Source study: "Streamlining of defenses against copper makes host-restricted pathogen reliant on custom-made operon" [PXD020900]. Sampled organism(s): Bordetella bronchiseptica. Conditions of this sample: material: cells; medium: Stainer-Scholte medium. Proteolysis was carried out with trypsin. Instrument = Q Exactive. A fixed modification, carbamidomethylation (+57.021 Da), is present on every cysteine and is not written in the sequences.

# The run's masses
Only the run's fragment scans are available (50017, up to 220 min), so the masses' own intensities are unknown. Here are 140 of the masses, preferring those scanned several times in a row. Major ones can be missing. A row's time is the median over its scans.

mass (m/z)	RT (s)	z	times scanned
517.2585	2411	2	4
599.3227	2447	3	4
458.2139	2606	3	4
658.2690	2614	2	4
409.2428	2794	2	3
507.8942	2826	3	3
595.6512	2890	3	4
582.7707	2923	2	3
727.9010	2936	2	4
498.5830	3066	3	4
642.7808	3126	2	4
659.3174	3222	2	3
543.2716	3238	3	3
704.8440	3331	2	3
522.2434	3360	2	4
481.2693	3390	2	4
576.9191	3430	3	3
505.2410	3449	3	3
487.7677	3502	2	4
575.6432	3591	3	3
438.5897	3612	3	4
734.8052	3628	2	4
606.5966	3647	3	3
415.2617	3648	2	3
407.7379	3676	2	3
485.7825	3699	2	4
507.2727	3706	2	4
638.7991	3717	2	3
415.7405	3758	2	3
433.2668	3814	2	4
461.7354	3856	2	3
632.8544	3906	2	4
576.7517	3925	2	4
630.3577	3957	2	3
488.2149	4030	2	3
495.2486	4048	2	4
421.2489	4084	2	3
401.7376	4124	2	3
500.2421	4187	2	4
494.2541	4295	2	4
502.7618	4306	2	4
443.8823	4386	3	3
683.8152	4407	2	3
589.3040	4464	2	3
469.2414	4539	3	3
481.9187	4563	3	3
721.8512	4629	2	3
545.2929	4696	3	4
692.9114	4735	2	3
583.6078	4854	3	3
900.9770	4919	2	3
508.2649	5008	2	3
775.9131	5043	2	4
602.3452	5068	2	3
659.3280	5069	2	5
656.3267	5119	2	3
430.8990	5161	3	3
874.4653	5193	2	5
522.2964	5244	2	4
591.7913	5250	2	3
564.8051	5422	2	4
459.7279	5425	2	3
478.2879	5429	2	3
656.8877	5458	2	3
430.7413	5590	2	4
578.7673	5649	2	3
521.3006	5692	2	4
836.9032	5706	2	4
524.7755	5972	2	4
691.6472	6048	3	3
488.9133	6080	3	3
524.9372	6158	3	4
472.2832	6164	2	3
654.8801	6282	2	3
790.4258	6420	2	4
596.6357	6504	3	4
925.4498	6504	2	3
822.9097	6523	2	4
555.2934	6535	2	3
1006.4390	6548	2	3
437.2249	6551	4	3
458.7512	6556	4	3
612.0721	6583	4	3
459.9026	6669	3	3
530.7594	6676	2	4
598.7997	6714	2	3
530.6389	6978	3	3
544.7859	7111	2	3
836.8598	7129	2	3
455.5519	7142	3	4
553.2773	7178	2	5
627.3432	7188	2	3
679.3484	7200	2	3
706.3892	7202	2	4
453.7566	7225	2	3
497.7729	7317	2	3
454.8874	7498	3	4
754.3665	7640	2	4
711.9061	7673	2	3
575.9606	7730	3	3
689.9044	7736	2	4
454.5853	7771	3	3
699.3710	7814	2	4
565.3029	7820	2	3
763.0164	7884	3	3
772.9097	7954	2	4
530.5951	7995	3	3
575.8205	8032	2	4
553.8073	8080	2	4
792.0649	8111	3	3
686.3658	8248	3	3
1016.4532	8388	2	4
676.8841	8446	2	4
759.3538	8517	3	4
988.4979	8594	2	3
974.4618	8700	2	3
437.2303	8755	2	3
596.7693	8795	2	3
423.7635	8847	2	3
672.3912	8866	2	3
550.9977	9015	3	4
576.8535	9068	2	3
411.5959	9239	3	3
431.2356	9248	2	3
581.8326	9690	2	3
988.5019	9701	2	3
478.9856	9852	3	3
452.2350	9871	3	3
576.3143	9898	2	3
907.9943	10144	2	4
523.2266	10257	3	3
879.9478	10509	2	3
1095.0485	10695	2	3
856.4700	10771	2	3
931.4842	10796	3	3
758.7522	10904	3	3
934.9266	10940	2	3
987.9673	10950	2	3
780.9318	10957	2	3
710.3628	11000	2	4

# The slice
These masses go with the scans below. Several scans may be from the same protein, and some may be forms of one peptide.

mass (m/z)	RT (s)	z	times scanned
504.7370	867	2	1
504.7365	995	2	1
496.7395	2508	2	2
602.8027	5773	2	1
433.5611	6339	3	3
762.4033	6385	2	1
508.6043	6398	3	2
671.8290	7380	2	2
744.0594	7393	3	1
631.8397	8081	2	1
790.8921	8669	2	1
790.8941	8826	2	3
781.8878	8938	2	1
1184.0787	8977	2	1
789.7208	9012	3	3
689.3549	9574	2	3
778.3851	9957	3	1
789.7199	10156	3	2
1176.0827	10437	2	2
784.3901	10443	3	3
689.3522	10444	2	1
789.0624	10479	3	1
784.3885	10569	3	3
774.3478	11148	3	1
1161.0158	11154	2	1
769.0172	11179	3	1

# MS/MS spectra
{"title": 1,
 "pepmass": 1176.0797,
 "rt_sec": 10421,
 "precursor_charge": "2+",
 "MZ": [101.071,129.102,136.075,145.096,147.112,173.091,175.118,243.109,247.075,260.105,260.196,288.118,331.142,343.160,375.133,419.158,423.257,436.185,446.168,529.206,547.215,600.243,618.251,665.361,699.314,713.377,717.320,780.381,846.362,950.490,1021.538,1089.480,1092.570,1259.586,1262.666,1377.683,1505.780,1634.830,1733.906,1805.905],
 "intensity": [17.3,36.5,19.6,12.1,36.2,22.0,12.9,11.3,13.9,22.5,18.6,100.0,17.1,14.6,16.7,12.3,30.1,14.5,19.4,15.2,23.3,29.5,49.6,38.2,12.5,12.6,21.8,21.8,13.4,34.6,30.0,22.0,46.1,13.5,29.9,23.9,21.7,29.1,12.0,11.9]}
Identified fragments:
y1 +K 147.112
y2 +L 260.196
y3 +Y 423.257
y5 +NQ 665.361
y6 +D 780.381
y8 +GL 950.490
y9 +A 1021.538
y10 +A 1092.570
y12 +GI 1262.666
y13 +D 1377.683
y14 +K 1505.780
y15 +E 1634.830
y16 +V 1733.906
b2 +TA 173.091
b3 +D 288.118
b4 +M 419.158
b5 +Q 547.215
b6 +A 618.251
b7 +V 717.320
b8 +E 846.362
b10 +KD 1089.480
b12 +GI 1259.586
y1-H2O 129.102
b5-H2O 529.206
b6-H2O 600.243
b7-H2O 699.314
a2 145.096
int. NQ 243.109
int. DM 247.075
int. MQ 260.105
int. MQA 331.142
int. LDN 343.160
int. DMQ 375.133
int. ADMQ 446.168
Imm-Q 101.071
Imm-Y 136.075
Potential peptides:
1. TADMQAVEKDGIAAGLDNQYLK - 99%
Protein: Azurin (BB3856, P0A321)

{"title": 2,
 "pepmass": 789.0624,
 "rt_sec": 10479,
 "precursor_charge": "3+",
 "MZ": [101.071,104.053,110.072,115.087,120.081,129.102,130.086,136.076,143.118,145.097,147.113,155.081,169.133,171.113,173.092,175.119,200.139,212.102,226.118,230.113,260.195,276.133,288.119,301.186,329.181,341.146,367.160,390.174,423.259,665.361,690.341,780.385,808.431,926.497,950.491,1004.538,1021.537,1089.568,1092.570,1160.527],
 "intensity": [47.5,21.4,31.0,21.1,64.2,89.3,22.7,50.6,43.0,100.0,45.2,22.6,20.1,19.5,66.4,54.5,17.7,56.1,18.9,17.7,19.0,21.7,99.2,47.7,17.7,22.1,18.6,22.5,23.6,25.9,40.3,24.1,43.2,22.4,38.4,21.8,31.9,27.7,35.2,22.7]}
Identified fragments:
y1 +K 147.113
y2 +L 260.195
y3 +Y 423.259
y5 +NQ 665.361
y6 +D 780.385
y8 +GL 950.491
y9 +A 1021.537
y10 +A 1092.570
b2 +TA 173.092
b3 +D 288.119
b11 1160.527
y1-H2O 129.102
y1-NH3 130.086
b2-H2O 155.081
a2 145.097
int. AV-CO 143.118
int. AV 171.113
Imm-Q 101.071
Imm-M 104.053
Imm-Y 136.076
Potential peptides:
1. TADMQAVE(+14.02)KDGIAAGLDNQYLK - 40%
2. TADMQAVEKD(+14.02)GIAAGLDNQYLK - 30%
3. TADMQAVEK(+14.02)DGIAAGLDNQYLK - 15%
Too few site-determining ions to place the modification firmly.
Protein: Azurin (BB3856, P0A321)

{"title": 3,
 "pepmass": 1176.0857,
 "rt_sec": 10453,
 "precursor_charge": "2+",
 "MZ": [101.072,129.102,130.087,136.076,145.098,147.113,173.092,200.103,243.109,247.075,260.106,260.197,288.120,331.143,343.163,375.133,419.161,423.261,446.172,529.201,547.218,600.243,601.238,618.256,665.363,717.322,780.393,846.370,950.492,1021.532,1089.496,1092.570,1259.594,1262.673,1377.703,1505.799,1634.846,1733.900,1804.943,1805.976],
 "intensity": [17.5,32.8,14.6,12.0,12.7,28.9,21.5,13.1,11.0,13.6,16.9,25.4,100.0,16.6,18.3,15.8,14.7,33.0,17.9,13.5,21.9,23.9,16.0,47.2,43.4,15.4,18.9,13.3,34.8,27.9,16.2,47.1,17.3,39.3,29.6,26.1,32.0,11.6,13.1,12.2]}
Same precursor as scan 1. The peaks in common include scan 1's y8, y9, y10, y12, y13, y14, y15 and y16.
Identified fragments:
y1 +K 147.113
y2 +L 260.197
y3 +Y 423.261
y5 +NQ 665.363
y6 +D 780.393
y8 +GL 950.492
y9 +A 1021.532
y10 +A 1092.570
y12 +GI 1262.673
y13 +D 1377.703
y14 +K 1505.799
y15 +E 1634.846
y16 +V 1733.900
y17 +A 1804.943
b2 +TA 173.092
b3 +D 288.120
b4 +M 419.161
b5 +Q 547.218
b6 +A 618.256
b7 +V 717.322
b8 +E 846.370
b10 +KD 1089.496
b12 +GI 1259.594
y1-H2O 129.102
y1-NH3 130.087
b6-H2O 600.243
a2 145.098
int. QA 200.103
int. NQ 243.109
int. DM 247.075
int. MQ 260.106
int. MQA 331.143
int. LDN 343.163
int. DMQ 375.133
int. ADMQ 446.172
Imm-Q 101.072
Imm-Y 136.076
Potential peptides:
1. TADMQAVEKDGIAAGLDNQYLK - 99%
Protein: Azurin (BB3856, P0A321)

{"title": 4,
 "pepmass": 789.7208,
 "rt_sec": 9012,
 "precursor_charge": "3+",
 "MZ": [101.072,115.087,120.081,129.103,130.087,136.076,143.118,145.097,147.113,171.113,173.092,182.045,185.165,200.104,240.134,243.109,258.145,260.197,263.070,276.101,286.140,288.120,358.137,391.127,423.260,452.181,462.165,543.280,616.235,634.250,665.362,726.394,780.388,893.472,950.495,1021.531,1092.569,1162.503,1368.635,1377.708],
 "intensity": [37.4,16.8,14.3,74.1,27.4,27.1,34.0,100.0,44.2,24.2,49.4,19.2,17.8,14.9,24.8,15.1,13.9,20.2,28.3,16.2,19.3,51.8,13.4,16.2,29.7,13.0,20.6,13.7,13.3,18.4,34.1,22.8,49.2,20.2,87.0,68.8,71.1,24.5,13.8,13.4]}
Against scan 3, this peptide measures about 15.98 Da heavier. The peaks in common include that scan's y2, y3, y5, y6, y8, y9, y10 and y13. Moved by the same mass: that scan's b6 to 634.250.
Identified fragments:
y1 +K 147.113
y2 +L 260.197
y3 +Y 423.260
y5 +NQ 665.362
y6 +D 780.388
y7 +L 893.472
y8 +G 950.495
y9 +A 1021.531
y10 +A 1092.569
y13 +DGI 1377.708
b2 +TA 173.092
b3 +D 288.120
b6 +M(+15.99)QA 634.250
b11 1162.503
y1-H2O 129.103
y1-NH3 130.087
b6-H2O 616.235
a2 145.097
int. AV-CO 143.118
int. AV 171.113
int. QA 200.104
int. EK-H2O 240.134
int. NQ 243.109
int. EK 258.145
int. DM(+15.99) 263.070
int. M(+15.99)Q 276.101
int. DGI 286.140
int. DNQ 358.137
int. DM(+15.99)Q 391.127
int. ADM(+15.99)Q 462.165
Imm-Q 101.072
Imm-Y 136.076
Potential peptides:
1. TADM(+15.99)QAVEKDGIAAGLDNQYLK - 99%
Protein: Azurin (BB3856, P0A321)

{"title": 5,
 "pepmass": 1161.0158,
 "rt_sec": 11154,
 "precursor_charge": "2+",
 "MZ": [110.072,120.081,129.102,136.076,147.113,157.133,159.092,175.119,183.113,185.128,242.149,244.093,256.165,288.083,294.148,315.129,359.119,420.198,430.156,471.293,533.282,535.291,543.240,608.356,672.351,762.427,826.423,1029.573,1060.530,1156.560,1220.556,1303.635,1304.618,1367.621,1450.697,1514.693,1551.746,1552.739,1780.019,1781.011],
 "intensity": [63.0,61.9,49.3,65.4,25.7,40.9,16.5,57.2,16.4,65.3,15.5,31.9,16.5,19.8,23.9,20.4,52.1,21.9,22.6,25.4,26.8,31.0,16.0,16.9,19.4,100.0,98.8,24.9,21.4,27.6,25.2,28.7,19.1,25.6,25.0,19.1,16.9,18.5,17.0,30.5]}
Identified fragments:
y1 +K 147.113
y2 +M(+15.99) 294.148
y5 +GAL 535.291
y6 +H 672.351
y8 +PG 826.423
y10 +SF 1060.530
y11 +C 1220.556
y12 +F 1367.621
y13 +F 1514.693
b2 +LA 185.128
b3 +A 256.165
b6 +GDD 543.240
y1-H2O 129.102
y5-CH4SO 471.293
y8-CH4SO 762.427
y11-CH4SO 1156.560
y13-CH4SO 1450.697
y14-CH4SO 1551.746
a2 157.133
int. GAL 242.149
int. AGD 244.093
int. GDD 288.083
int. AAGD 315.129
int. AGDD 359.119
int. PGHGA 420.198
int. PGHGAL 533.282
Imm-H 110.072
Imm-F 120.081
Imm-Y 136.076
y14-CH4SO M+1 1552.739
Potential peptides:
1. LAAGDDYTFFCSFPGHGALM(+15.99)K - 99%
Protein: Azurin (BB3856, P0A321)

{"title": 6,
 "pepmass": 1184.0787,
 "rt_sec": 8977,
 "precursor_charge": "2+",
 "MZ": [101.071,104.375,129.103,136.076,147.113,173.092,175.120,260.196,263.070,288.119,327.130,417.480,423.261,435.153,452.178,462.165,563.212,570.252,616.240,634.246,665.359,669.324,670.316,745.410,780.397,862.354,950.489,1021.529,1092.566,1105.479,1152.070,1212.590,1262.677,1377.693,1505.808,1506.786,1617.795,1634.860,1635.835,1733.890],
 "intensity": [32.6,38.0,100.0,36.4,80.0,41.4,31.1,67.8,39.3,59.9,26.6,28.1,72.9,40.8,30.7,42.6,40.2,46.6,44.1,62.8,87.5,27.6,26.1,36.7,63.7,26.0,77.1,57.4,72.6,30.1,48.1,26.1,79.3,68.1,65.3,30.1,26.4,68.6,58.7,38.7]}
Same neutral mass as scan 4, at another charge. Recurring here: that scan's y2, y3, y5, y6, y8, y9, y10 and y13.
Identified fragments:
y1 +K 147.113
y2 +L 260.196
y3 +Y 423.261
y5 +NQ 665.359
y6 +D 780.397
y8 +GL 950.489
y9 +A 1021.529
y10 +A 1092.566
y12 +GI 1262.677
y13 +D 1377.693
y14 +K 1505.808
y15 +E 1634.860
y16 +V 1733.890
b2 +TA 173.092
b3 +D 288.119
b4 +M(+15.99) 435.153
b5 +Q 563.212
b6 +A 634.246
b8 +VE 862.354
b10 +KD 1105.479
y1-H2O 129.103
y15-NH3 1617.795
b6-CH4SO 570.252
b6-H2O 616.240
prec-CH4SO 2+ 1152.070
int. DM(+15.99) 263.070
int. ADM(+15.99)Q 462.165
Imm-Q 101.071
Imm-Y 136.076
Potential peptides:
1. TADM(+15.99)QAVEKDGIAAGLDNQYLK - 99%
Protein: Azurin (BB3856, P0A321)

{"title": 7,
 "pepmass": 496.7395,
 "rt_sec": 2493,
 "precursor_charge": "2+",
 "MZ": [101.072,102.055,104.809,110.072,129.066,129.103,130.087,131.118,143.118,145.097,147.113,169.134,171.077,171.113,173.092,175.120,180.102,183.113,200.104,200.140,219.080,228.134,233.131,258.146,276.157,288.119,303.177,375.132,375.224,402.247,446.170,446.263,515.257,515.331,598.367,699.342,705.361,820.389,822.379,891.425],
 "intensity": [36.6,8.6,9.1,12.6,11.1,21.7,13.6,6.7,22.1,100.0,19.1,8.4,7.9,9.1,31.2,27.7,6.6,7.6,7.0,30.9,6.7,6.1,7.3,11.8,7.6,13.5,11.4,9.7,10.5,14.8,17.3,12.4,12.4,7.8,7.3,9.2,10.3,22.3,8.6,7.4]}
Relative to scan 1, the neutral mass is about 1358.68 Da lighter. The peaks in common include scan 1's b2, b3 and y1. Moved by the same mass: that scan's y15 to 276.157 (y2 here), y16 to 375.224 (y3 here).
Identified fragments:
y1 +K 147.113
y2 +E 276.157
y3 +V 375.224
y4 +A 446.263
y6 +MQ 705.361
y7 +D 820.389
y8 +A 891.425
b2 +TA 173.092
b3 +D 288.119
y1-H2O 129.103
y1-NH3 130.087
y2-H2O 258.146
a2 145.097
int. AV-CO 143.118
int. AV 171.113
int. QA 200.104
int. DMQ 375.132
int. ADMQ 446.170
Imm-Q 101.072
Imm-E 102.055
Potential peptides:
1. TADMQAVEK - 99%
Protein: Azurin (BB3856, P0A321)

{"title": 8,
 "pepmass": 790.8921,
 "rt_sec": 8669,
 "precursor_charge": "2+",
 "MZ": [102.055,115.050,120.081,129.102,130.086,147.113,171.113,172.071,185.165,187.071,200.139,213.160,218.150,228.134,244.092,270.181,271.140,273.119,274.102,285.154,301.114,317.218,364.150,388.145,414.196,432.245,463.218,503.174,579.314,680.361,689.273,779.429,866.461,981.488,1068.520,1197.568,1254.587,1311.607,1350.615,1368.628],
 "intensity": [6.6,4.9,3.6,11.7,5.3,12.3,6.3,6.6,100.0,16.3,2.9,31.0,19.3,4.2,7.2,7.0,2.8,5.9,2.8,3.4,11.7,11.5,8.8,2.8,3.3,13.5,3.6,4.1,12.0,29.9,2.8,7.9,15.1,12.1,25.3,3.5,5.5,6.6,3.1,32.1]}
Identified fragments:
y1 +K 147.113
y2 +A 218.150
y3 +V 317.218
y4 +D 432.245
y5 +F 579.314
y6 +T 680.361
y7 +V 779.429
y8 +S 866.461
y9 +D 981.488
y10 +S 1068.520
y11 +E 1197.568
y12 +G 1254.587
y13 +G 1311.607
y14 +G 1368.628
b2 +VL 213.160
b3 +G 270.181
y1-H2O 129.102
y1-NH3 130.086
y2-H2O 200.139
y14-H2O 1350.615
a2 185.165
int. GG 115.050
int. LG 171.113
int. GGG 172.071
int. GE 187.071
int. LGG 228.134
int. GGE 244.092
int. GES 274.102
int. LGGG 285.154
int. GGGE 301.114
int. TFD 364.150
int. VTFD 463.218
Imm-E 102.055
Imm-F 120.081
Potential peptides:
1. VLGGGESDSVTFDVAK - 99%
Protein: Azurin (BB3856, P0A321)

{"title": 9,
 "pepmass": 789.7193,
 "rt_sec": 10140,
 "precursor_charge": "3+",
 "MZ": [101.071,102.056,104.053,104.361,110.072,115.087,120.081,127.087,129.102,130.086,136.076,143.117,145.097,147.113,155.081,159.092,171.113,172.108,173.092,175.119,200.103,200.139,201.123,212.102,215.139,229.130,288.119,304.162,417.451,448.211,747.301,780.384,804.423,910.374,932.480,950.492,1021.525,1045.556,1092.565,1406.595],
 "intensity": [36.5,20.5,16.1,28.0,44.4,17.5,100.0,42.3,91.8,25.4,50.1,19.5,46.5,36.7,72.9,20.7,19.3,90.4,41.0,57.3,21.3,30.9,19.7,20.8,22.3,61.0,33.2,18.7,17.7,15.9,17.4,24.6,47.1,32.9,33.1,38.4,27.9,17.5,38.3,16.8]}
Same precursor as scan 4, but 19 min later. Shared peaks include that scan's b2, b3, y1, y6, y8, y9 and y10.
Identified fragments:
y1 +K 147.113
y6 780.384
y8 +GL 950.492
y9 +A 1021.525
y10 +A 1092.565
b2 +TA 173.092
b3 +D 288.119
y1-H2O 129.102
y1-NH3 130.086
y8-H2O 932.480
b2-H2O 155.081
a2 145.097
int. AAG 200.103
Imm-Q 101.071
Imm-E 102.056
Imm-M 104.053
Imm-Y 136.076
Potential peptides:
1. TADM(+15.99)QAVEKDGIAAGLDNQYLK - 90%
Protein: Azurin (BB3856, P0A321)

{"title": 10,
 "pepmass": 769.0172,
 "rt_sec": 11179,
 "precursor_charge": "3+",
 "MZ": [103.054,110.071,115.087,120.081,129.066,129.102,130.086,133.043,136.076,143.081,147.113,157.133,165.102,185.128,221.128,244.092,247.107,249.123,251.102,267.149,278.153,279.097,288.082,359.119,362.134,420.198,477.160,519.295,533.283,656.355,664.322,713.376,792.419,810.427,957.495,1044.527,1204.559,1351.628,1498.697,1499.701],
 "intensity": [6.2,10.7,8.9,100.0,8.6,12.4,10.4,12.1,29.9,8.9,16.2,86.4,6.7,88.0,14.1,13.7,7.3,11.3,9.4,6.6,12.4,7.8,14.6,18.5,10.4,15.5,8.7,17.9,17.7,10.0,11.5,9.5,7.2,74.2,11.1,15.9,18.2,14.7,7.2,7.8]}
Relative to scan 5, the neutral mass is about 15.99 Da lighter. Shared peaks include that scan's b2 and y1. Moved by the same mass: scan 5's y2 to 278.153, y5 to 519.295, y6 to 656.355, y8 to 810.427, y10 to 1044.527.
Identified fragments:
y1 +K 147.113
y2 +M 278.153
y5 +GAL 519.295
y6 +H 656.355
y7 +G 713.376
y8 +P 810.427
y9 +F 957.495
y10 +S 1044.527
y11 +C 1204.559
y12 +F 1351.628
y13 +F 1498.697
b2 +LA 185.128
y1-H2O 129.102
y1-NH3 130.086
a2 157.133
int. AA-CO 115.087
int. AG 129.066
int. AA 143.081
int. TF-CO 221.128
int. AGD 244.092
int. TF 249.123
int. DY-CO 251.102
int. DY 279.097
int. GDD 288.082
int. AGDD 359.119
int. PGHGA 420.198
int. PGHGAL 533.283
Imm-H 110.071
Imm-F 120.081
Imm-C(cam) 133.043
Imm-Y 136.076
y13 M+1 1499.701
Potential peptides:
1. LAAGDDYTFFCSFPGHGALMK - 99%
Protein: Azurin (BB3856, P0A321)

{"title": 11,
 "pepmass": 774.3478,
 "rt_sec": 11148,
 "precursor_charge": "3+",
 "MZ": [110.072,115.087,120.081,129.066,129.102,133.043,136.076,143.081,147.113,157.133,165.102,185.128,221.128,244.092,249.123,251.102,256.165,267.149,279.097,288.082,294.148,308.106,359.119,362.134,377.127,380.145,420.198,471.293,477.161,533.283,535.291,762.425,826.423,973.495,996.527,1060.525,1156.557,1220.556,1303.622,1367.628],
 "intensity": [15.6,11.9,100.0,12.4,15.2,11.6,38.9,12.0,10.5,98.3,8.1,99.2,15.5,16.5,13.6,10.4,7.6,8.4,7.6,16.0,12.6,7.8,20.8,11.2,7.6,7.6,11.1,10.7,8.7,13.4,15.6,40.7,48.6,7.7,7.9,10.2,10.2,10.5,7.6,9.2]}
Same neutral mass as scan 5, at another charge and at about the same time. Recurring here: scan 5's b3, y1, y2, y5, y8, y10, y11 and y12.
Identified fragments:
y1 +K 147.113
y2 +M(+15.99) 294.148
y5 +GAL 535.291
y8 +PGH 826.423
y9 +F 973.495
y10 +S 1060.525
y11 +C 1220.556
y12 +F 1367.628
b2 +LA 185.128
b3 +A 256.165
y1-H2O 129.102
y5-CH4SO 471.293
y8-CH4SO 762.425
y10-CH4SO 996.527
y11-CH4SO 1156.557
y12-CH4SO 1303.622
a2 157.133
int. AA-CO 115.087
int. AG 129.066
int. AA 143.081
int. TF-CO 221.128
int. AGD 244.092
int. TF 249.123
int. DY-CO 251.102
int. DY 279.097
int. GDD 288.082
int. FC 308.106
int. AGDD 359.119
int. DYT-H2O 362.134
int. DYT 380.145
int. PGHGA 420.198
int. PGHGAL 533.283
Imm-H 110.072
Imm-F 120.081
Imm-C(cam) 133.043
Imm-Y 136.076
Potential peptides:
1. LAAGDDYTFFCSFPGHGALM(+15.99)K - 99%
Protein: Azurin (BB3856, P0A321)

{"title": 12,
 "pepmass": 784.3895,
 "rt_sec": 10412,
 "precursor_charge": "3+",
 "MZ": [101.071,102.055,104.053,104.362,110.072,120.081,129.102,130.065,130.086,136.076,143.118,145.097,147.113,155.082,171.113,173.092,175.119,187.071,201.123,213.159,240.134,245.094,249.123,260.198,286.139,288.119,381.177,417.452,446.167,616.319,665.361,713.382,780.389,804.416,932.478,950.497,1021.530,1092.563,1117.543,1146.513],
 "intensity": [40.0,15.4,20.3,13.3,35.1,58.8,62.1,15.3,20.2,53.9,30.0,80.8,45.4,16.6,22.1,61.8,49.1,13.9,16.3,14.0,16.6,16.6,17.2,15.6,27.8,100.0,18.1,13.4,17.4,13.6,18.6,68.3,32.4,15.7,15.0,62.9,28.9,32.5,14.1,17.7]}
The same neutral mass as scan 1, in a different charge state and at about the same time. Recurring here: scan 1's b3, y1, y2, y5, y6, y8, y9 and y10.
Identified fragments:
y1 +K 147.113
y2 +L 260.198
y5 +NQY 665.361
y6 +D 780.389
y8 +GL 950.497
y9 +A 1021.530
y10 +A 1092.563
b2 +TA 173.092
b3 +D 288.119
b11 1146.513
y1-H2O 129.102
y1-NH3 130.086
y8-H2O 932.478
b2-H2O 155.082
a2 145.097
int. AV-CO 143.118
int. AV 171.113
int. AD 187.071
int. DGI 286.139
int. ADMQ 446.167
Imm-Q 101.071
Imm-E 102.055
Imm-M 104.053
Imm-Y 136.076
Potential peptides:
1. TADMQAVEKDGIAAGLDNQYLK - 90%
Protein: Azurin (BB3856, P0A321)

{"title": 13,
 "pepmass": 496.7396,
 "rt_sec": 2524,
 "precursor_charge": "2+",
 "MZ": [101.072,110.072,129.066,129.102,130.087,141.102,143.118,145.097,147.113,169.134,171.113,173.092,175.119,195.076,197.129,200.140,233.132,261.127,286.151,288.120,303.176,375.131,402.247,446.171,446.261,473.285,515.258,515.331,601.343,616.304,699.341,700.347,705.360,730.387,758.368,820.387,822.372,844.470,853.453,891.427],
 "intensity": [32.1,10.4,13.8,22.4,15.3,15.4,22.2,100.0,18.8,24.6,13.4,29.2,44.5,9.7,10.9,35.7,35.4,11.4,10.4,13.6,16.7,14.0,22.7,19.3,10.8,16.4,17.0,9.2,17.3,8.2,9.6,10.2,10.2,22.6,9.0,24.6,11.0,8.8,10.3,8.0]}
Same precursor as scan 7. Shared peaks include that scan's b2, b3, y1, y4, y6, y7 and y8.
Identified fragments:
y1 +K 147.113
y4 +AVE 446.261
y6 +MQ 705.360
y7 +D 820.387
y8 +A 891.427
b2 +TA 173.092
b3 +D 288.120
y1-H2O 129.102
y1-NH3 130.087
a2 145.097
int. DMQ 375.131
int. ADMQ 446.171
Imm-Q 101.072
Potential peptides:
1. TADMQAVEK - 99%
Protein: Azurin (BB3856, P0A321)
Apparently also in the isolation window: M(+15.99)LEQAVQR (2+), giving y1 175.119, b2 261.127, y2 303.176, y3 402.247, y4 473.285, y5 601.343, y6 730.387

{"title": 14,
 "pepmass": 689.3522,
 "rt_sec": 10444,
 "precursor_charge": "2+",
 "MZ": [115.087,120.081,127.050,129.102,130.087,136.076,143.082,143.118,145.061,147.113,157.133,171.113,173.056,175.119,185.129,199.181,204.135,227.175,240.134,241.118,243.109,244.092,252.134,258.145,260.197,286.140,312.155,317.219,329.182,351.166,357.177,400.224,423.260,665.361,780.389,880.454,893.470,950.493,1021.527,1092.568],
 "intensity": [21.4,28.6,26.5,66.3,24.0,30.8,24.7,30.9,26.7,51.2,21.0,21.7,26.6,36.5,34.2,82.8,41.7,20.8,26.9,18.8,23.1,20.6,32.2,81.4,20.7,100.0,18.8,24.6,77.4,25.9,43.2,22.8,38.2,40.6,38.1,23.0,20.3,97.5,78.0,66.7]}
Compared with scan 1, this peptide measures about 973.45 Da lighter. Recurring here: scan 1's y1, y2, y3, y5, y6, y8, y9 and y10. Shifted by that mass: that scan's b12 to 286.140 (b3 here).
Identified fragments:
y1 +K 147.113
y2 +L 260.197
y3 +Y 423.260
y5 +NQ 665.361
y6 +D 780.389
y7 +L 893.470
y8 +G 950.493
y9 +A 1021.527
y10 +A 1092.568
b2 +DG 173.056
b3 +I 286.140
b4 +A 357.177
y1-H2O 129.102
y1-NH3 130.087
a2 145.061
a3 258.145
a4 329.182
int. AA-CO 115.087
int. AA 143.082
int. GI-CO 143.118
int. IA-CO 157.133
int. GI 171.113
int. IA 185.129
int. NQ 243.109
Imm-Y 136.076
Potential peptides:
1. DGIAAGLDNQYLK - 99%
Protein: Azurin (BB3856, P0A321)

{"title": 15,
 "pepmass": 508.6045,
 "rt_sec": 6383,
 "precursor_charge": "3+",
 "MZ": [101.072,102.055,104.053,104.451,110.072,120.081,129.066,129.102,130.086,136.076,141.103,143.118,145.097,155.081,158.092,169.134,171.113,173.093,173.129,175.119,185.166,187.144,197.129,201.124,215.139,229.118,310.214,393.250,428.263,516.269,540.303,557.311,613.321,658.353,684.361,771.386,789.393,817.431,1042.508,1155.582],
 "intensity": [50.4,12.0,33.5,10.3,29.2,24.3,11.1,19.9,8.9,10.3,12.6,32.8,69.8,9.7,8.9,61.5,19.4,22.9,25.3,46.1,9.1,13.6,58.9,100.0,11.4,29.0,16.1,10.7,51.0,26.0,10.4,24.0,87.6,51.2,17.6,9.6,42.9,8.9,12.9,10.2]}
Identified fragments:
y1 +R 175.119
y4 +GFH 516.269
y5 +P 613.321
y6 +A 684.361
y9 +TEQ 1042.508
y10 +L 1155.582
b2 +TA 173.093
y1-NH3 158.092
b2-H2O 155.081
a2 145.097
int. PVL 310.214
int. PVLTE 540.303
Imm-Q 101.072
Imm-E 102.055
Imm-H 110.072
Imm-F 120.081
Potential peptides:
1. TAPVLTEQAPGFHR - 99%
Protein: Metallo-beta-lactamase domain protein (L490_4461, A0ABR4RLJ8)

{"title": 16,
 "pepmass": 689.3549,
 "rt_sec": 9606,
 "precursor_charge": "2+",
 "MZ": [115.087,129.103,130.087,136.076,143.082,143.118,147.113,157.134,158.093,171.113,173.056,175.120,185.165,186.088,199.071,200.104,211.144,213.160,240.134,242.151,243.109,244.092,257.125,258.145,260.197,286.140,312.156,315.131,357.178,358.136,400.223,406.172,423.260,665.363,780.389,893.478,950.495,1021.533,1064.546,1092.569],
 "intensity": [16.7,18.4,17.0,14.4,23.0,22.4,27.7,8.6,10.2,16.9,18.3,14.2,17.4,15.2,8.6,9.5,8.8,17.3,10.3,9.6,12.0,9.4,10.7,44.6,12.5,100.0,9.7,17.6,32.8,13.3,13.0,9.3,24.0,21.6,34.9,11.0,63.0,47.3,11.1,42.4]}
The same precursor as scan 14, but 14 min earlier. Recurring here: scan 14's y2, y3, y5, y6, y7, y8, y9 and y10.
Identified fragments:
y1 +K 147.113
y2 +L 260.197
y3 +Y 423.260
y5 +NQ 665.363
y6 +D 780.389
y7 +L 893.478
y8 +G 950.495
y9 +A 1021.533
y10 +A 1092.569
b2 +DG 173.056
b3 +I 286.140
b4 +A 357.178
y1-H2O 129.103
y1-NH3 130.087
a3 258.145
int. AA-CO 115.087
int. AA 143.082
int. GI-CO 143.118
int. GI 171.113
int. AAG 200.104
int. GIA 242.151
int. NQ 243.109
int. DNQ 358.136
int. NQY 406.172
Imm-Y 136.076
Potential peptides:
1. DGIAAGLDNQYLK - 99%
Protein: Azurin (BB3856, P0A321)

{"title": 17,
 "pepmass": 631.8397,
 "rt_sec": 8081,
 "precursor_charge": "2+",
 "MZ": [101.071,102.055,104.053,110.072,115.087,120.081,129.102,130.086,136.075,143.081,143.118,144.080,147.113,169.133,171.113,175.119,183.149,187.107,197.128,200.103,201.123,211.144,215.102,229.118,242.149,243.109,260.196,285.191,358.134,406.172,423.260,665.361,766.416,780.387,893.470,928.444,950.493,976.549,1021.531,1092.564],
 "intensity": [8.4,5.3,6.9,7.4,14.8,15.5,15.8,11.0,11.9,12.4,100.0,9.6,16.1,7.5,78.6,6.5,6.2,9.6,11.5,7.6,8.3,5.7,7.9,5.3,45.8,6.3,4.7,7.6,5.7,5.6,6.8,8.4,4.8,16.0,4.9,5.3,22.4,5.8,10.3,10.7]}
Relative to scan 14, this peptide measures about 115.03 Da lighter. Recurring here: scan 14's y2, y3, y5, y6, y7, y8, y9 and y10. Shifted by that mass: scan 14's b3 to 171.113 (b2 here), b4 to 242.149 (b3 here).
Identified fragments:
y1 +K 147.113
y2 +L 260.196
y3 +Y 423.260
y5 +NQ 665.361
y6 +D 780.387
y7 +L 893.470
y8 +G 950.493
y9 +A 1021.531
y10 +A 1092.564
b2 +GI 171.113
b3 +A 242.149
y1-H2O 129.102
y1-NH3 130.086
a2 143.118
int. AA-CO 115.087
int. AA 143.081
int. AAG 200.103
int. LD-CO 201.123
int. LD 229.118
int. NQ 243.109
int. DNQ 358.134
int. NQY 406.172
Imm-Q 101.071
Imm-Y 136.075
Potential peptides:
1. GIAAGLDNQYLK - 99%
Protein: Azurin (BB3856, P0A321)

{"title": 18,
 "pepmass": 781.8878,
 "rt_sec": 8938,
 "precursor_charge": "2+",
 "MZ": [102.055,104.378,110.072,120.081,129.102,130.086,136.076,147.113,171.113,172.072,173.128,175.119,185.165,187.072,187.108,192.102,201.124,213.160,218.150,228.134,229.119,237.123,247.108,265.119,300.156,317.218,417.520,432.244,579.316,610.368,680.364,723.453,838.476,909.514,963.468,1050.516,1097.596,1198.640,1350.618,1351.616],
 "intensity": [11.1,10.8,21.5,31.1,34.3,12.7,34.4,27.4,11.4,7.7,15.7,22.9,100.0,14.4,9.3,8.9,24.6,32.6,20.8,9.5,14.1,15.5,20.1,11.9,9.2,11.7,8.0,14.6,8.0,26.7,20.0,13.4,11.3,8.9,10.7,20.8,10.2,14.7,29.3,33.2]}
Relative to scan 8, this peptide measures about 18.01 Da lighter. The peaks in common include scan 8's b2, y1, y2, y3, y4, y5 and y6. Shifted by that mass: that scan's y9 to 963.468, y10 to 1050.516, y14 to 1350.618.
Identified fragments:
y1 +K 147.113
y2 +A 218.150
y3 +V 317.218
y4 +D 432.244
y5 +F 579.316
y6 +T 680.364
y9 +D(-18.01)SV 963.468
y10 +S 1050.516
y14 1350.618
b2 +VL 213.160
y1-H2O 129.102
y1-NH3 130.086
y2-NH3 201.124
a2 185.165
int. LG 171.113
int. GGG 172.072
int. GE 187.072
int. SV 187.108
int. LGG 228.134
Imm-E 102.055
Imm-F 120.081
y14 M+1 1351.616
Potential peptides:
1. VLGGGESD(-18.01)SVTFDVAK - 80%
2. VLGGGESDS(-18.01)VTFDVAK - 5%
Too few site-determining ions to place the modification firmly.
Protein: Azurin (BB3856, P0A321)

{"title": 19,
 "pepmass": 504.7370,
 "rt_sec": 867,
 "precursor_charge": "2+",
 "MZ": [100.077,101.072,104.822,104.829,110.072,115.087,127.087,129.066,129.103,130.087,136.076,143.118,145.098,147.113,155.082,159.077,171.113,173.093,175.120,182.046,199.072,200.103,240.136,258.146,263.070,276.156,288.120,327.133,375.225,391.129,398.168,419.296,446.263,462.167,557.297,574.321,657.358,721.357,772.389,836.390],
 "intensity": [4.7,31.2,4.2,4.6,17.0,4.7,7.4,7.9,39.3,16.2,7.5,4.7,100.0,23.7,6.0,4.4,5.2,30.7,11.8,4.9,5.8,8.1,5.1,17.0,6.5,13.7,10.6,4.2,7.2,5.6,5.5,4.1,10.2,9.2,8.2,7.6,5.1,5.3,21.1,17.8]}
Against scan 13, the neutral mass is about 15.99 Da heavier. Shared peaks include scan 13's b2, b3, y1 and y4. Moved by the same mass: that scan's y6 to 721.357, y7 to 836.390.
Identified fragments:
y1 +K 147.113
y2 +E 276.156
y3 +V 375.225
y4 +A 446.263
y5 +Q 574.321
y6 +M(+15.99) 721.357
y7 +D 836.390
b2 +TA 173.093
b3 +D 288.120
y1-H2O 129.103
y1-NH3 130.087
y2-H2O 258.146
y5-NH3 557.297
y6-CH4SO 657.358
y7-CH4SO 772.389
b2-H2O 155.082
a2 145.098
int. AV-CO 143.118
int. AV 171.113
int. QA 200.103
int. DM(+15.99) 263.070
int. DM(+15.99)Q 391.129
int. ADM(+15.99)Q 462.167
Imm-Q 101.072
Potential peptides:
1. TADM(+15.99)QAVEK - 99%
Protein: Azurin (BB3856, P0A321)

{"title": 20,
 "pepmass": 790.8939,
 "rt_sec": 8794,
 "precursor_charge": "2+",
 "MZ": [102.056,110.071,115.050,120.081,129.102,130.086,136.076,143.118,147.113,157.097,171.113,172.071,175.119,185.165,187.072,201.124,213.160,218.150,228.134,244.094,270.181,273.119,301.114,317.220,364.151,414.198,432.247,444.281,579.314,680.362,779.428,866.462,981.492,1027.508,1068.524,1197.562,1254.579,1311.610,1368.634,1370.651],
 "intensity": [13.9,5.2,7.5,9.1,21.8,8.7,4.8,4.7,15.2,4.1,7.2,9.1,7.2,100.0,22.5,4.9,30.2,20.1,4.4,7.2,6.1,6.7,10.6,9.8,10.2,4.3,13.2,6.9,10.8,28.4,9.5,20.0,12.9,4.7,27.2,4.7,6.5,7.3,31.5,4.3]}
Same precursor as scan 8, but 2 min later. Shared peaks include scan 8's y7, y8, y9, y10, y11, y12, y13 and y14.
Identified fragments:
y1 +K 147.113
y2 +A 218.150
y3 +V 317.220
y4 +D 432.247
y5 +F 579.314
y6 +T 680.362
y7 +V 779.428
y8 +S 866.462
y9 +D 981.492
y10 +S 1068.524
y11 +E 1197.562
y12 +G 1254.579
y13 +G 1311.610
y14 +G 1368.634
b2 +VL 213.160
b3 +G 270.181
y1-H2O 129.102
y1-NH3 130.086
y2-NH3 201.124
a2 185.165
int. GG 115.050
int. LG-CO 143.118
int. LG 171.113
int. GGG 172.071
int. GE 187.072
int. LGG 228.134
int. GGE 244.094
int. GGGE 301.114
int. TFD 364.151
Imm-E 102.056
Imm-F 120.081
Potential peptides:
1. VLGGGESDSVTFDVAK - 99%
Protein: Azurin (BB3856, P0A321)

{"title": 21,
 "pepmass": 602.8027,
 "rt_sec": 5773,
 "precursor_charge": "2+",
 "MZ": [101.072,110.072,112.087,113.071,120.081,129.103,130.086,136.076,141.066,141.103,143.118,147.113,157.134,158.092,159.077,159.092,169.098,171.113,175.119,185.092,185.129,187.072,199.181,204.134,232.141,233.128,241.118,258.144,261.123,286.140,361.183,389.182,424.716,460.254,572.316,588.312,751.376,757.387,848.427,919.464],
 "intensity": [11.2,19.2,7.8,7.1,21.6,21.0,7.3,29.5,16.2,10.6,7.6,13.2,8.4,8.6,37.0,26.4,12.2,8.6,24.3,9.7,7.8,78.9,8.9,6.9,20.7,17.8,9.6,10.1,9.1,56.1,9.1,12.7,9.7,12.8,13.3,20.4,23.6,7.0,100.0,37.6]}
Identified fragments:
y1 +R 175.119
y2 +G 232.141
y3 +E 361.183
y4 +V 460.254
y5 +Q 588.312
y6 +Y 751.376
y7 +P 848.427
y7 2+ 424.716
y8 +A 919.464
b2 +DA 187.072
b3 +V 286.140
y1-NH3 158.092
a2 159.077
a3 258.144
int. AP-CO 141.103
int. AV-CO 143.118
int. AP 169.098
int. AV 171.113
int. PY-CO 233.128
int. PY 261.123
int. PYQ 389.182
Imm-Q 101.072
Imm-R-NH3 112.087
Imm-Y 136.076
Potential peptides:
1. DAVAPYQVEGR - 99%
Protein: Metallo-beta-lactamase domain protein (L490_4461, A0ABR4RLJ8)

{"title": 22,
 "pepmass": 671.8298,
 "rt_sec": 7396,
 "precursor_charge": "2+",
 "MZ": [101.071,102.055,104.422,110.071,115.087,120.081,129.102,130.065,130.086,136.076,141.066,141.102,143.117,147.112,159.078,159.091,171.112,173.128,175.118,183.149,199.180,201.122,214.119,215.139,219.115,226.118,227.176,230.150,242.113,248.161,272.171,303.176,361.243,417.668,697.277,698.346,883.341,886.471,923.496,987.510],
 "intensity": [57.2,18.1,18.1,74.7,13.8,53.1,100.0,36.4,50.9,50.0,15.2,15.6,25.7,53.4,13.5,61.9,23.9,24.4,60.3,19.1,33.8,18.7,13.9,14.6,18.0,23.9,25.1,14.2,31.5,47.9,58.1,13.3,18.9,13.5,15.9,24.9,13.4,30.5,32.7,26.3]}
Identified fragments:
y1 +K 147.112
y2 +T 248.161
y3 +L 361.243
b2 +(+27.99)-NV 242.113
b6 697.277
b7 +W 883.341
y1-H2O 129.102
y1-NH3 130.086
y2-H2O 230.150
a2 214.119
Imm-H 110.071
Imm-W 159.091
Potential peptides:
1. (+27.99)-NVM(+15.99)GHNWVLTK - 85%
Protein: Azurin (BB3856, P0A321)

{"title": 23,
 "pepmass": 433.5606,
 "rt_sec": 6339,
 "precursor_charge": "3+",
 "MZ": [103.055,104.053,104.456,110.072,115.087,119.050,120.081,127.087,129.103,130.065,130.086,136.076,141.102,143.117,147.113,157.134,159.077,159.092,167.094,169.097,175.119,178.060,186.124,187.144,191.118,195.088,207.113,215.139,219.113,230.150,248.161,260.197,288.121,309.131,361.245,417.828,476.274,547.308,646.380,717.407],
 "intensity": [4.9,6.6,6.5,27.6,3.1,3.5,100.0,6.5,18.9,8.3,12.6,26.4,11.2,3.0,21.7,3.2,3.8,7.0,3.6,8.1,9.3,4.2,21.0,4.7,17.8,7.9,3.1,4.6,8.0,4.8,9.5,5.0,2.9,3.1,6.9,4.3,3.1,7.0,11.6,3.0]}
Relative to scan 22, this peptide measures about 43.99 Da lighter. The peaks in common include that scan's y1, y2 and y3.
Identified fragments:
y1 +K 147.113
y2 +T 248.161
y3 +L 361.245
y5 +WV 646.380
y1-H2O 129.103
y1-NH3 130.086
y2-H2O 230.150
a2 186.124
int. GHN 309.131
Imm-M 104.053
Imm-H 110.072
Imm-W 159.092
Potential peptides:
1. NVMGHNWVLTK - 90%
Protein: Azurin (BB3856, P0A321)

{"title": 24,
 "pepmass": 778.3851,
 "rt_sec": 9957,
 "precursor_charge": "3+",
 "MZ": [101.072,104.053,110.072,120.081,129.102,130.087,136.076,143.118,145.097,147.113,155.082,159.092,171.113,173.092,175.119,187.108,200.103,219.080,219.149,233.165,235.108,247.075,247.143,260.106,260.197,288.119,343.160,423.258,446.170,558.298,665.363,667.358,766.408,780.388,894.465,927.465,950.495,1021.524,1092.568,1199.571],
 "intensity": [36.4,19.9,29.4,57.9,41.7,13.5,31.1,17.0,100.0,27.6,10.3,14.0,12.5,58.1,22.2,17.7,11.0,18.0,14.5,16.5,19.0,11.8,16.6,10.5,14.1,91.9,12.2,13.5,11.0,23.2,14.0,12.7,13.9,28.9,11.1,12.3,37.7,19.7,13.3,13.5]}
Identified fragments:
y1 +K 147.113
y2 +L 260.197
y3 +Y 423.258
y5 +NQ 665.363
y6 +D 780.388
y8 +GL 950.495
y9 +A 1021.524
y10 +A 1092.568
b2 +TA 173.092
b3 +D 288.119
y1-H2O 129.102
y1-NH3 130.087
b2-H2O 155.082
a2 145.097
int. AV-CO 143.118
int. AV 171.113
int. QA 200.103
int. DM-CO 219.080
int. DM 247.075
int. MQ 260.106
int. LDN 343.160
int. ADMQ 446.170
Imm-Q 101.072
Imm-M 104.053
Imm-Y 136.076
Potential peptides:
1. TADMQAVEKD(-18.01)GIAAGLDNQYLK - 30%
2. TADMQAVE(-18.01)KDGIAAGLDNQYLK - 5%
Too few site-determining ions to place the modification firmly.
Protein: Azurin (BB3856, P0A321), if the peptide is right

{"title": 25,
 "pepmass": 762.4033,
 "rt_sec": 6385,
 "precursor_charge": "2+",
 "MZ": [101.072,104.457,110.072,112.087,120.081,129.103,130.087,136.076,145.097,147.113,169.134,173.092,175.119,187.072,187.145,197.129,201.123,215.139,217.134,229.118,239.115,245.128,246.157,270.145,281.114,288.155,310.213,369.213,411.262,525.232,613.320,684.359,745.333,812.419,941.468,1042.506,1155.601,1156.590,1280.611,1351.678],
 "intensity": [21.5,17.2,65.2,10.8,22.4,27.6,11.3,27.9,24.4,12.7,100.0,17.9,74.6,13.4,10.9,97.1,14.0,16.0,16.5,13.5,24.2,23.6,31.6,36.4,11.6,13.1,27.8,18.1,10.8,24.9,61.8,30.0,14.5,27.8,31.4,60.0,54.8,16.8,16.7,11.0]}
Same neutral mass as scan 15, in a different charge state and at about the same time. Shared peaks include that scan's b2, y1, y5, y6, y9 and y10.
Identified fragments:
y1 +R 175.119
y5 613.320
y6 +A 684.359
y7 +Q 812.419
y8 +E 941.468
y9 +T 1042.506
y10 +L 1155.601
b2 +TA 173.092
b3 +P 270.145
b4 +V 369.213
a2 145.097
int. PV-CO 169.134
int. LT-CO 187.145
int. PV 197.129
int. LT 215.139
int. PVL 310.213
int. PVLT 411.262
Imm-Q 101.072
Imm-H 110.072
Imm-R-NH3 112.087
Imm-F 120.081
Potential peptides:
1. TAPVLTEQAPGFHR - 99%
Protein: Metallo-beta-lactamase domain protein (L490_4461, A0ABR4RLJ8)

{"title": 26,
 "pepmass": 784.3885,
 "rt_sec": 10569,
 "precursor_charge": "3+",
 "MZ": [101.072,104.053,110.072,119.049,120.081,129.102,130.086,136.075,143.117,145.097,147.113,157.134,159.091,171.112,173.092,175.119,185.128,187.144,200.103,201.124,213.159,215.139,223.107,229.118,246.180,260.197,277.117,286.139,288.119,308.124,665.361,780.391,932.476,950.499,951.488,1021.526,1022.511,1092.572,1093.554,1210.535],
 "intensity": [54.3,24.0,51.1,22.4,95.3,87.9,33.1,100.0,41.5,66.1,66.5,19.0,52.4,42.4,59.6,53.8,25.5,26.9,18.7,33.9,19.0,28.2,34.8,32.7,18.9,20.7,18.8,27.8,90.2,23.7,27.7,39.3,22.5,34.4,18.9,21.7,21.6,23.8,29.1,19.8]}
The same neutral mass as scan 1, at another charge, but 2 min later. Shared peaks include scan 1's b3, y1, y2, y5, y6, y8, y9 and y10.
Identified fragments:
y1 +K 147.113
y2 +L 260.197
y5 +NQY 665.361
y6 +D 780.391
y8 +GL 950.499
y9 +A 1021.526
y10 +A 1092.572
b2 +TA 173.092
b3 +D 288.119
y1-H2O 129.102
y1-NH3 130.086
y8-H2O 932.476
a2 145.097
int. AV-CO 143.117
int. IA-CO 157.134
int. AV 171.112
int. IA 185.128
int. QA 200.103
int. VE-CO 201.124
int. VE 229.118
int. DGI 286.139
Imm-Q 101.072
Imm-M 104.053
Imm-Y 136.075
Potential peptides:
1. TADMQAVEKDGIAAGLDNQYLK - 90%
Protein: Azurin (BB3856, P0A321)

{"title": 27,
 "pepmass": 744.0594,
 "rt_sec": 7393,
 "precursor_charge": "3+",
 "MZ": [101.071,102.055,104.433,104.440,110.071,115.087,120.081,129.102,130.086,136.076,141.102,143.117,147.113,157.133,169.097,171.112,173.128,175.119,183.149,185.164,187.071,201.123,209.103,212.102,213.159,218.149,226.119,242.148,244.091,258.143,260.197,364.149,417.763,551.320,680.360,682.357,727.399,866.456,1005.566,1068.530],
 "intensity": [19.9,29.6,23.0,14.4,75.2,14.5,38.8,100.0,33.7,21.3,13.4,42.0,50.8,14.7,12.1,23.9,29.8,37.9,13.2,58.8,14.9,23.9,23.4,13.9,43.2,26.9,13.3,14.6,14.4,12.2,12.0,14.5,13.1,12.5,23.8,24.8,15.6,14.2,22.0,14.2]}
Relative to scan 20, this peptide measures about 649.38 Da heavier. The peaks in common include that scan's b2, y1, y2, y6 and y8.
Identified fragments:
y1 +K 147.113
y2 +A 218.149
y6 680.360
y8 +SV 866.456
b2 +VL 213.159
y1-H2O 129.102
y1-NH3 130.086
y2-NH3 201.123
a2 185.164
int. GGE 244.091
int. TFD 364.149
Imm-E 102.055
Imm-H 110.071
Imm-F 120.081
Potential peptides:
1. VLAHTKVLGGGESDSVTFDVAK - 90%
Protein: Azurin (BB3856, P0A321)

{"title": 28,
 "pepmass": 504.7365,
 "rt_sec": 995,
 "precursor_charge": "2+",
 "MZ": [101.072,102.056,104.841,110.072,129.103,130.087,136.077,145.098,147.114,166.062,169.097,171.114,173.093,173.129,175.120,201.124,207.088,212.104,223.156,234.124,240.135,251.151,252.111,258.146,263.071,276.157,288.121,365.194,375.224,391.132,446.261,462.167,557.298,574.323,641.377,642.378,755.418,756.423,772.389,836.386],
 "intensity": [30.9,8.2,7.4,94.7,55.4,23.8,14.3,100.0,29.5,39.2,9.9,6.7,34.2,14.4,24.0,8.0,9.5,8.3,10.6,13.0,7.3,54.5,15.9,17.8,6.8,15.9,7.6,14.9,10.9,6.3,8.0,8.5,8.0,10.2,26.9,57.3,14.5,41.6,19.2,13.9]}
Same precursor as scan 19, but 2 min later. The peaks in common include that scan's b2, b3, y1, y2, y3, y4, y5 and y7.
Identified fragments:
y1 +K 147.114
y2 +E 276.157
y3 +V 375.224
y4 +A 446.261
y5 +Q 574.323
y7 +DM(+15.99) 836.386
b2 +TA 173.093
b3 +D 288.121
y1-H2O 129.103
y1-NH3 130.087
y2-H2O 258.146
y5-NH3 557.298
y7-CH4SO 772.389
a2 145.098
int. DM(+15.99)Q 391.132
int. ADM(+15.99)Q 462.167
Imm-Q 101.072
Imm-E 102.056
Potential peptides:
1. TADM(+15.99)QAVEK - 99%
Protein: Azurin (BB3856, P0A321)

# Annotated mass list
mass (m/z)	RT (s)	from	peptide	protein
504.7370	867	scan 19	TADM(+15.99)QAVEK	BB3856
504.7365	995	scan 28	TADM(+15.99)QAVEK	BB3856
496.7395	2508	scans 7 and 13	TADMQAVEK	BB3856
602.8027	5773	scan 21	DAVAPYQVEGR	Metallo-beta-lactamase domain protein (A0ABR4RLJ8)
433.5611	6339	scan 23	NVMGHNWVLTK	BB3856
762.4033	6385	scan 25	TAPVLTEQAPGFHR	Metallo-beta-lactamase domain protein (A0ABR4RLJ8)
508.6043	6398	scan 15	TAPVLTEQAPGFHR	Metallo-beta-lactamase domain protein (A0ABR4RLJ8)
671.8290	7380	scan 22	(+27.99)-NVM(+15.99)GHNWVLTK	BB3856
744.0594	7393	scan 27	VLAHTKVLGGGESDSVTFDVAK	BB3856
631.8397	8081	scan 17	GIAAGLDNQYLK	BB3856
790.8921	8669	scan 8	VLGGGESDSVTFDVAK	BB3856
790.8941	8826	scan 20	VLGGGESDSVTFDVAK	BB3856
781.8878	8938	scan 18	VLGGGESD(-18.01)SVTFDVAK (site uncertain)	BB3856
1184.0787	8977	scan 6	TADM(+15.99)QAVEKDGIAAGLDNQYLK	BB3856
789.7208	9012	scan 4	TADM(+15.99)QAVEKDGIAAGLDNQYLK	BB3856
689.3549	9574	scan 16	DGIAAGLDNQYLK	BB3856
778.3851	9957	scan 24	TADMQAVEKD(-18.01)GIAAGLDNQYLK (only a guess)	BB3856, if the peptide is right
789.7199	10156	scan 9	TADM(+15.99)QAVEKDGIAAGLDNQYLK	BB3856
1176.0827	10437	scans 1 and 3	TADMQAVEKDGIAAGLDNQYLK	BB3856
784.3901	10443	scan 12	TADMQAVEKDGIAAGLDNQYLK	BB3856
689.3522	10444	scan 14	DGIAAGLDNQYLK	BB3856
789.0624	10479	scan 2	TADMQAVE(+14.02)KDGIAAGLDNQYLK (site uncertain)	BB3856
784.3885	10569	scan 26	TADMQAVEKDGIAAGLDNQYLK	BB3856
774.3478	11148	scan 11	LAAGDDYTFFCSFPGHGALM(+15.99)K	BB3856
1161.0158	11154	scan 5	LAAGDDYTFFCSFPGHGALM(+15.99)K	BB3856
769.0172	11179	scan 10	LAAGDDYTFFCSFPGHGALMK	BB3856

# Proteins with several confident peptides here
- Scans 1, 2, 3, 4, 5, 6, 7, 8, 9, 10, 11, 12, 13, 14, 16, 17, 18, 19, 20, 22, 23, 26, 27 and 28: 8 peptides of Azurin (BB3856, P0A321). These scans cover residues 63-95 and 101-143 of its 150 residues. Scan 24 may belong here too.
- Scans 15, 21 and 25: 2 peptides of Metallo-beta-lactamase domain protein (L490_4461, A0ABR4RLJ8). These scans cover residues 28-41 and 196-206 of its 328 residues.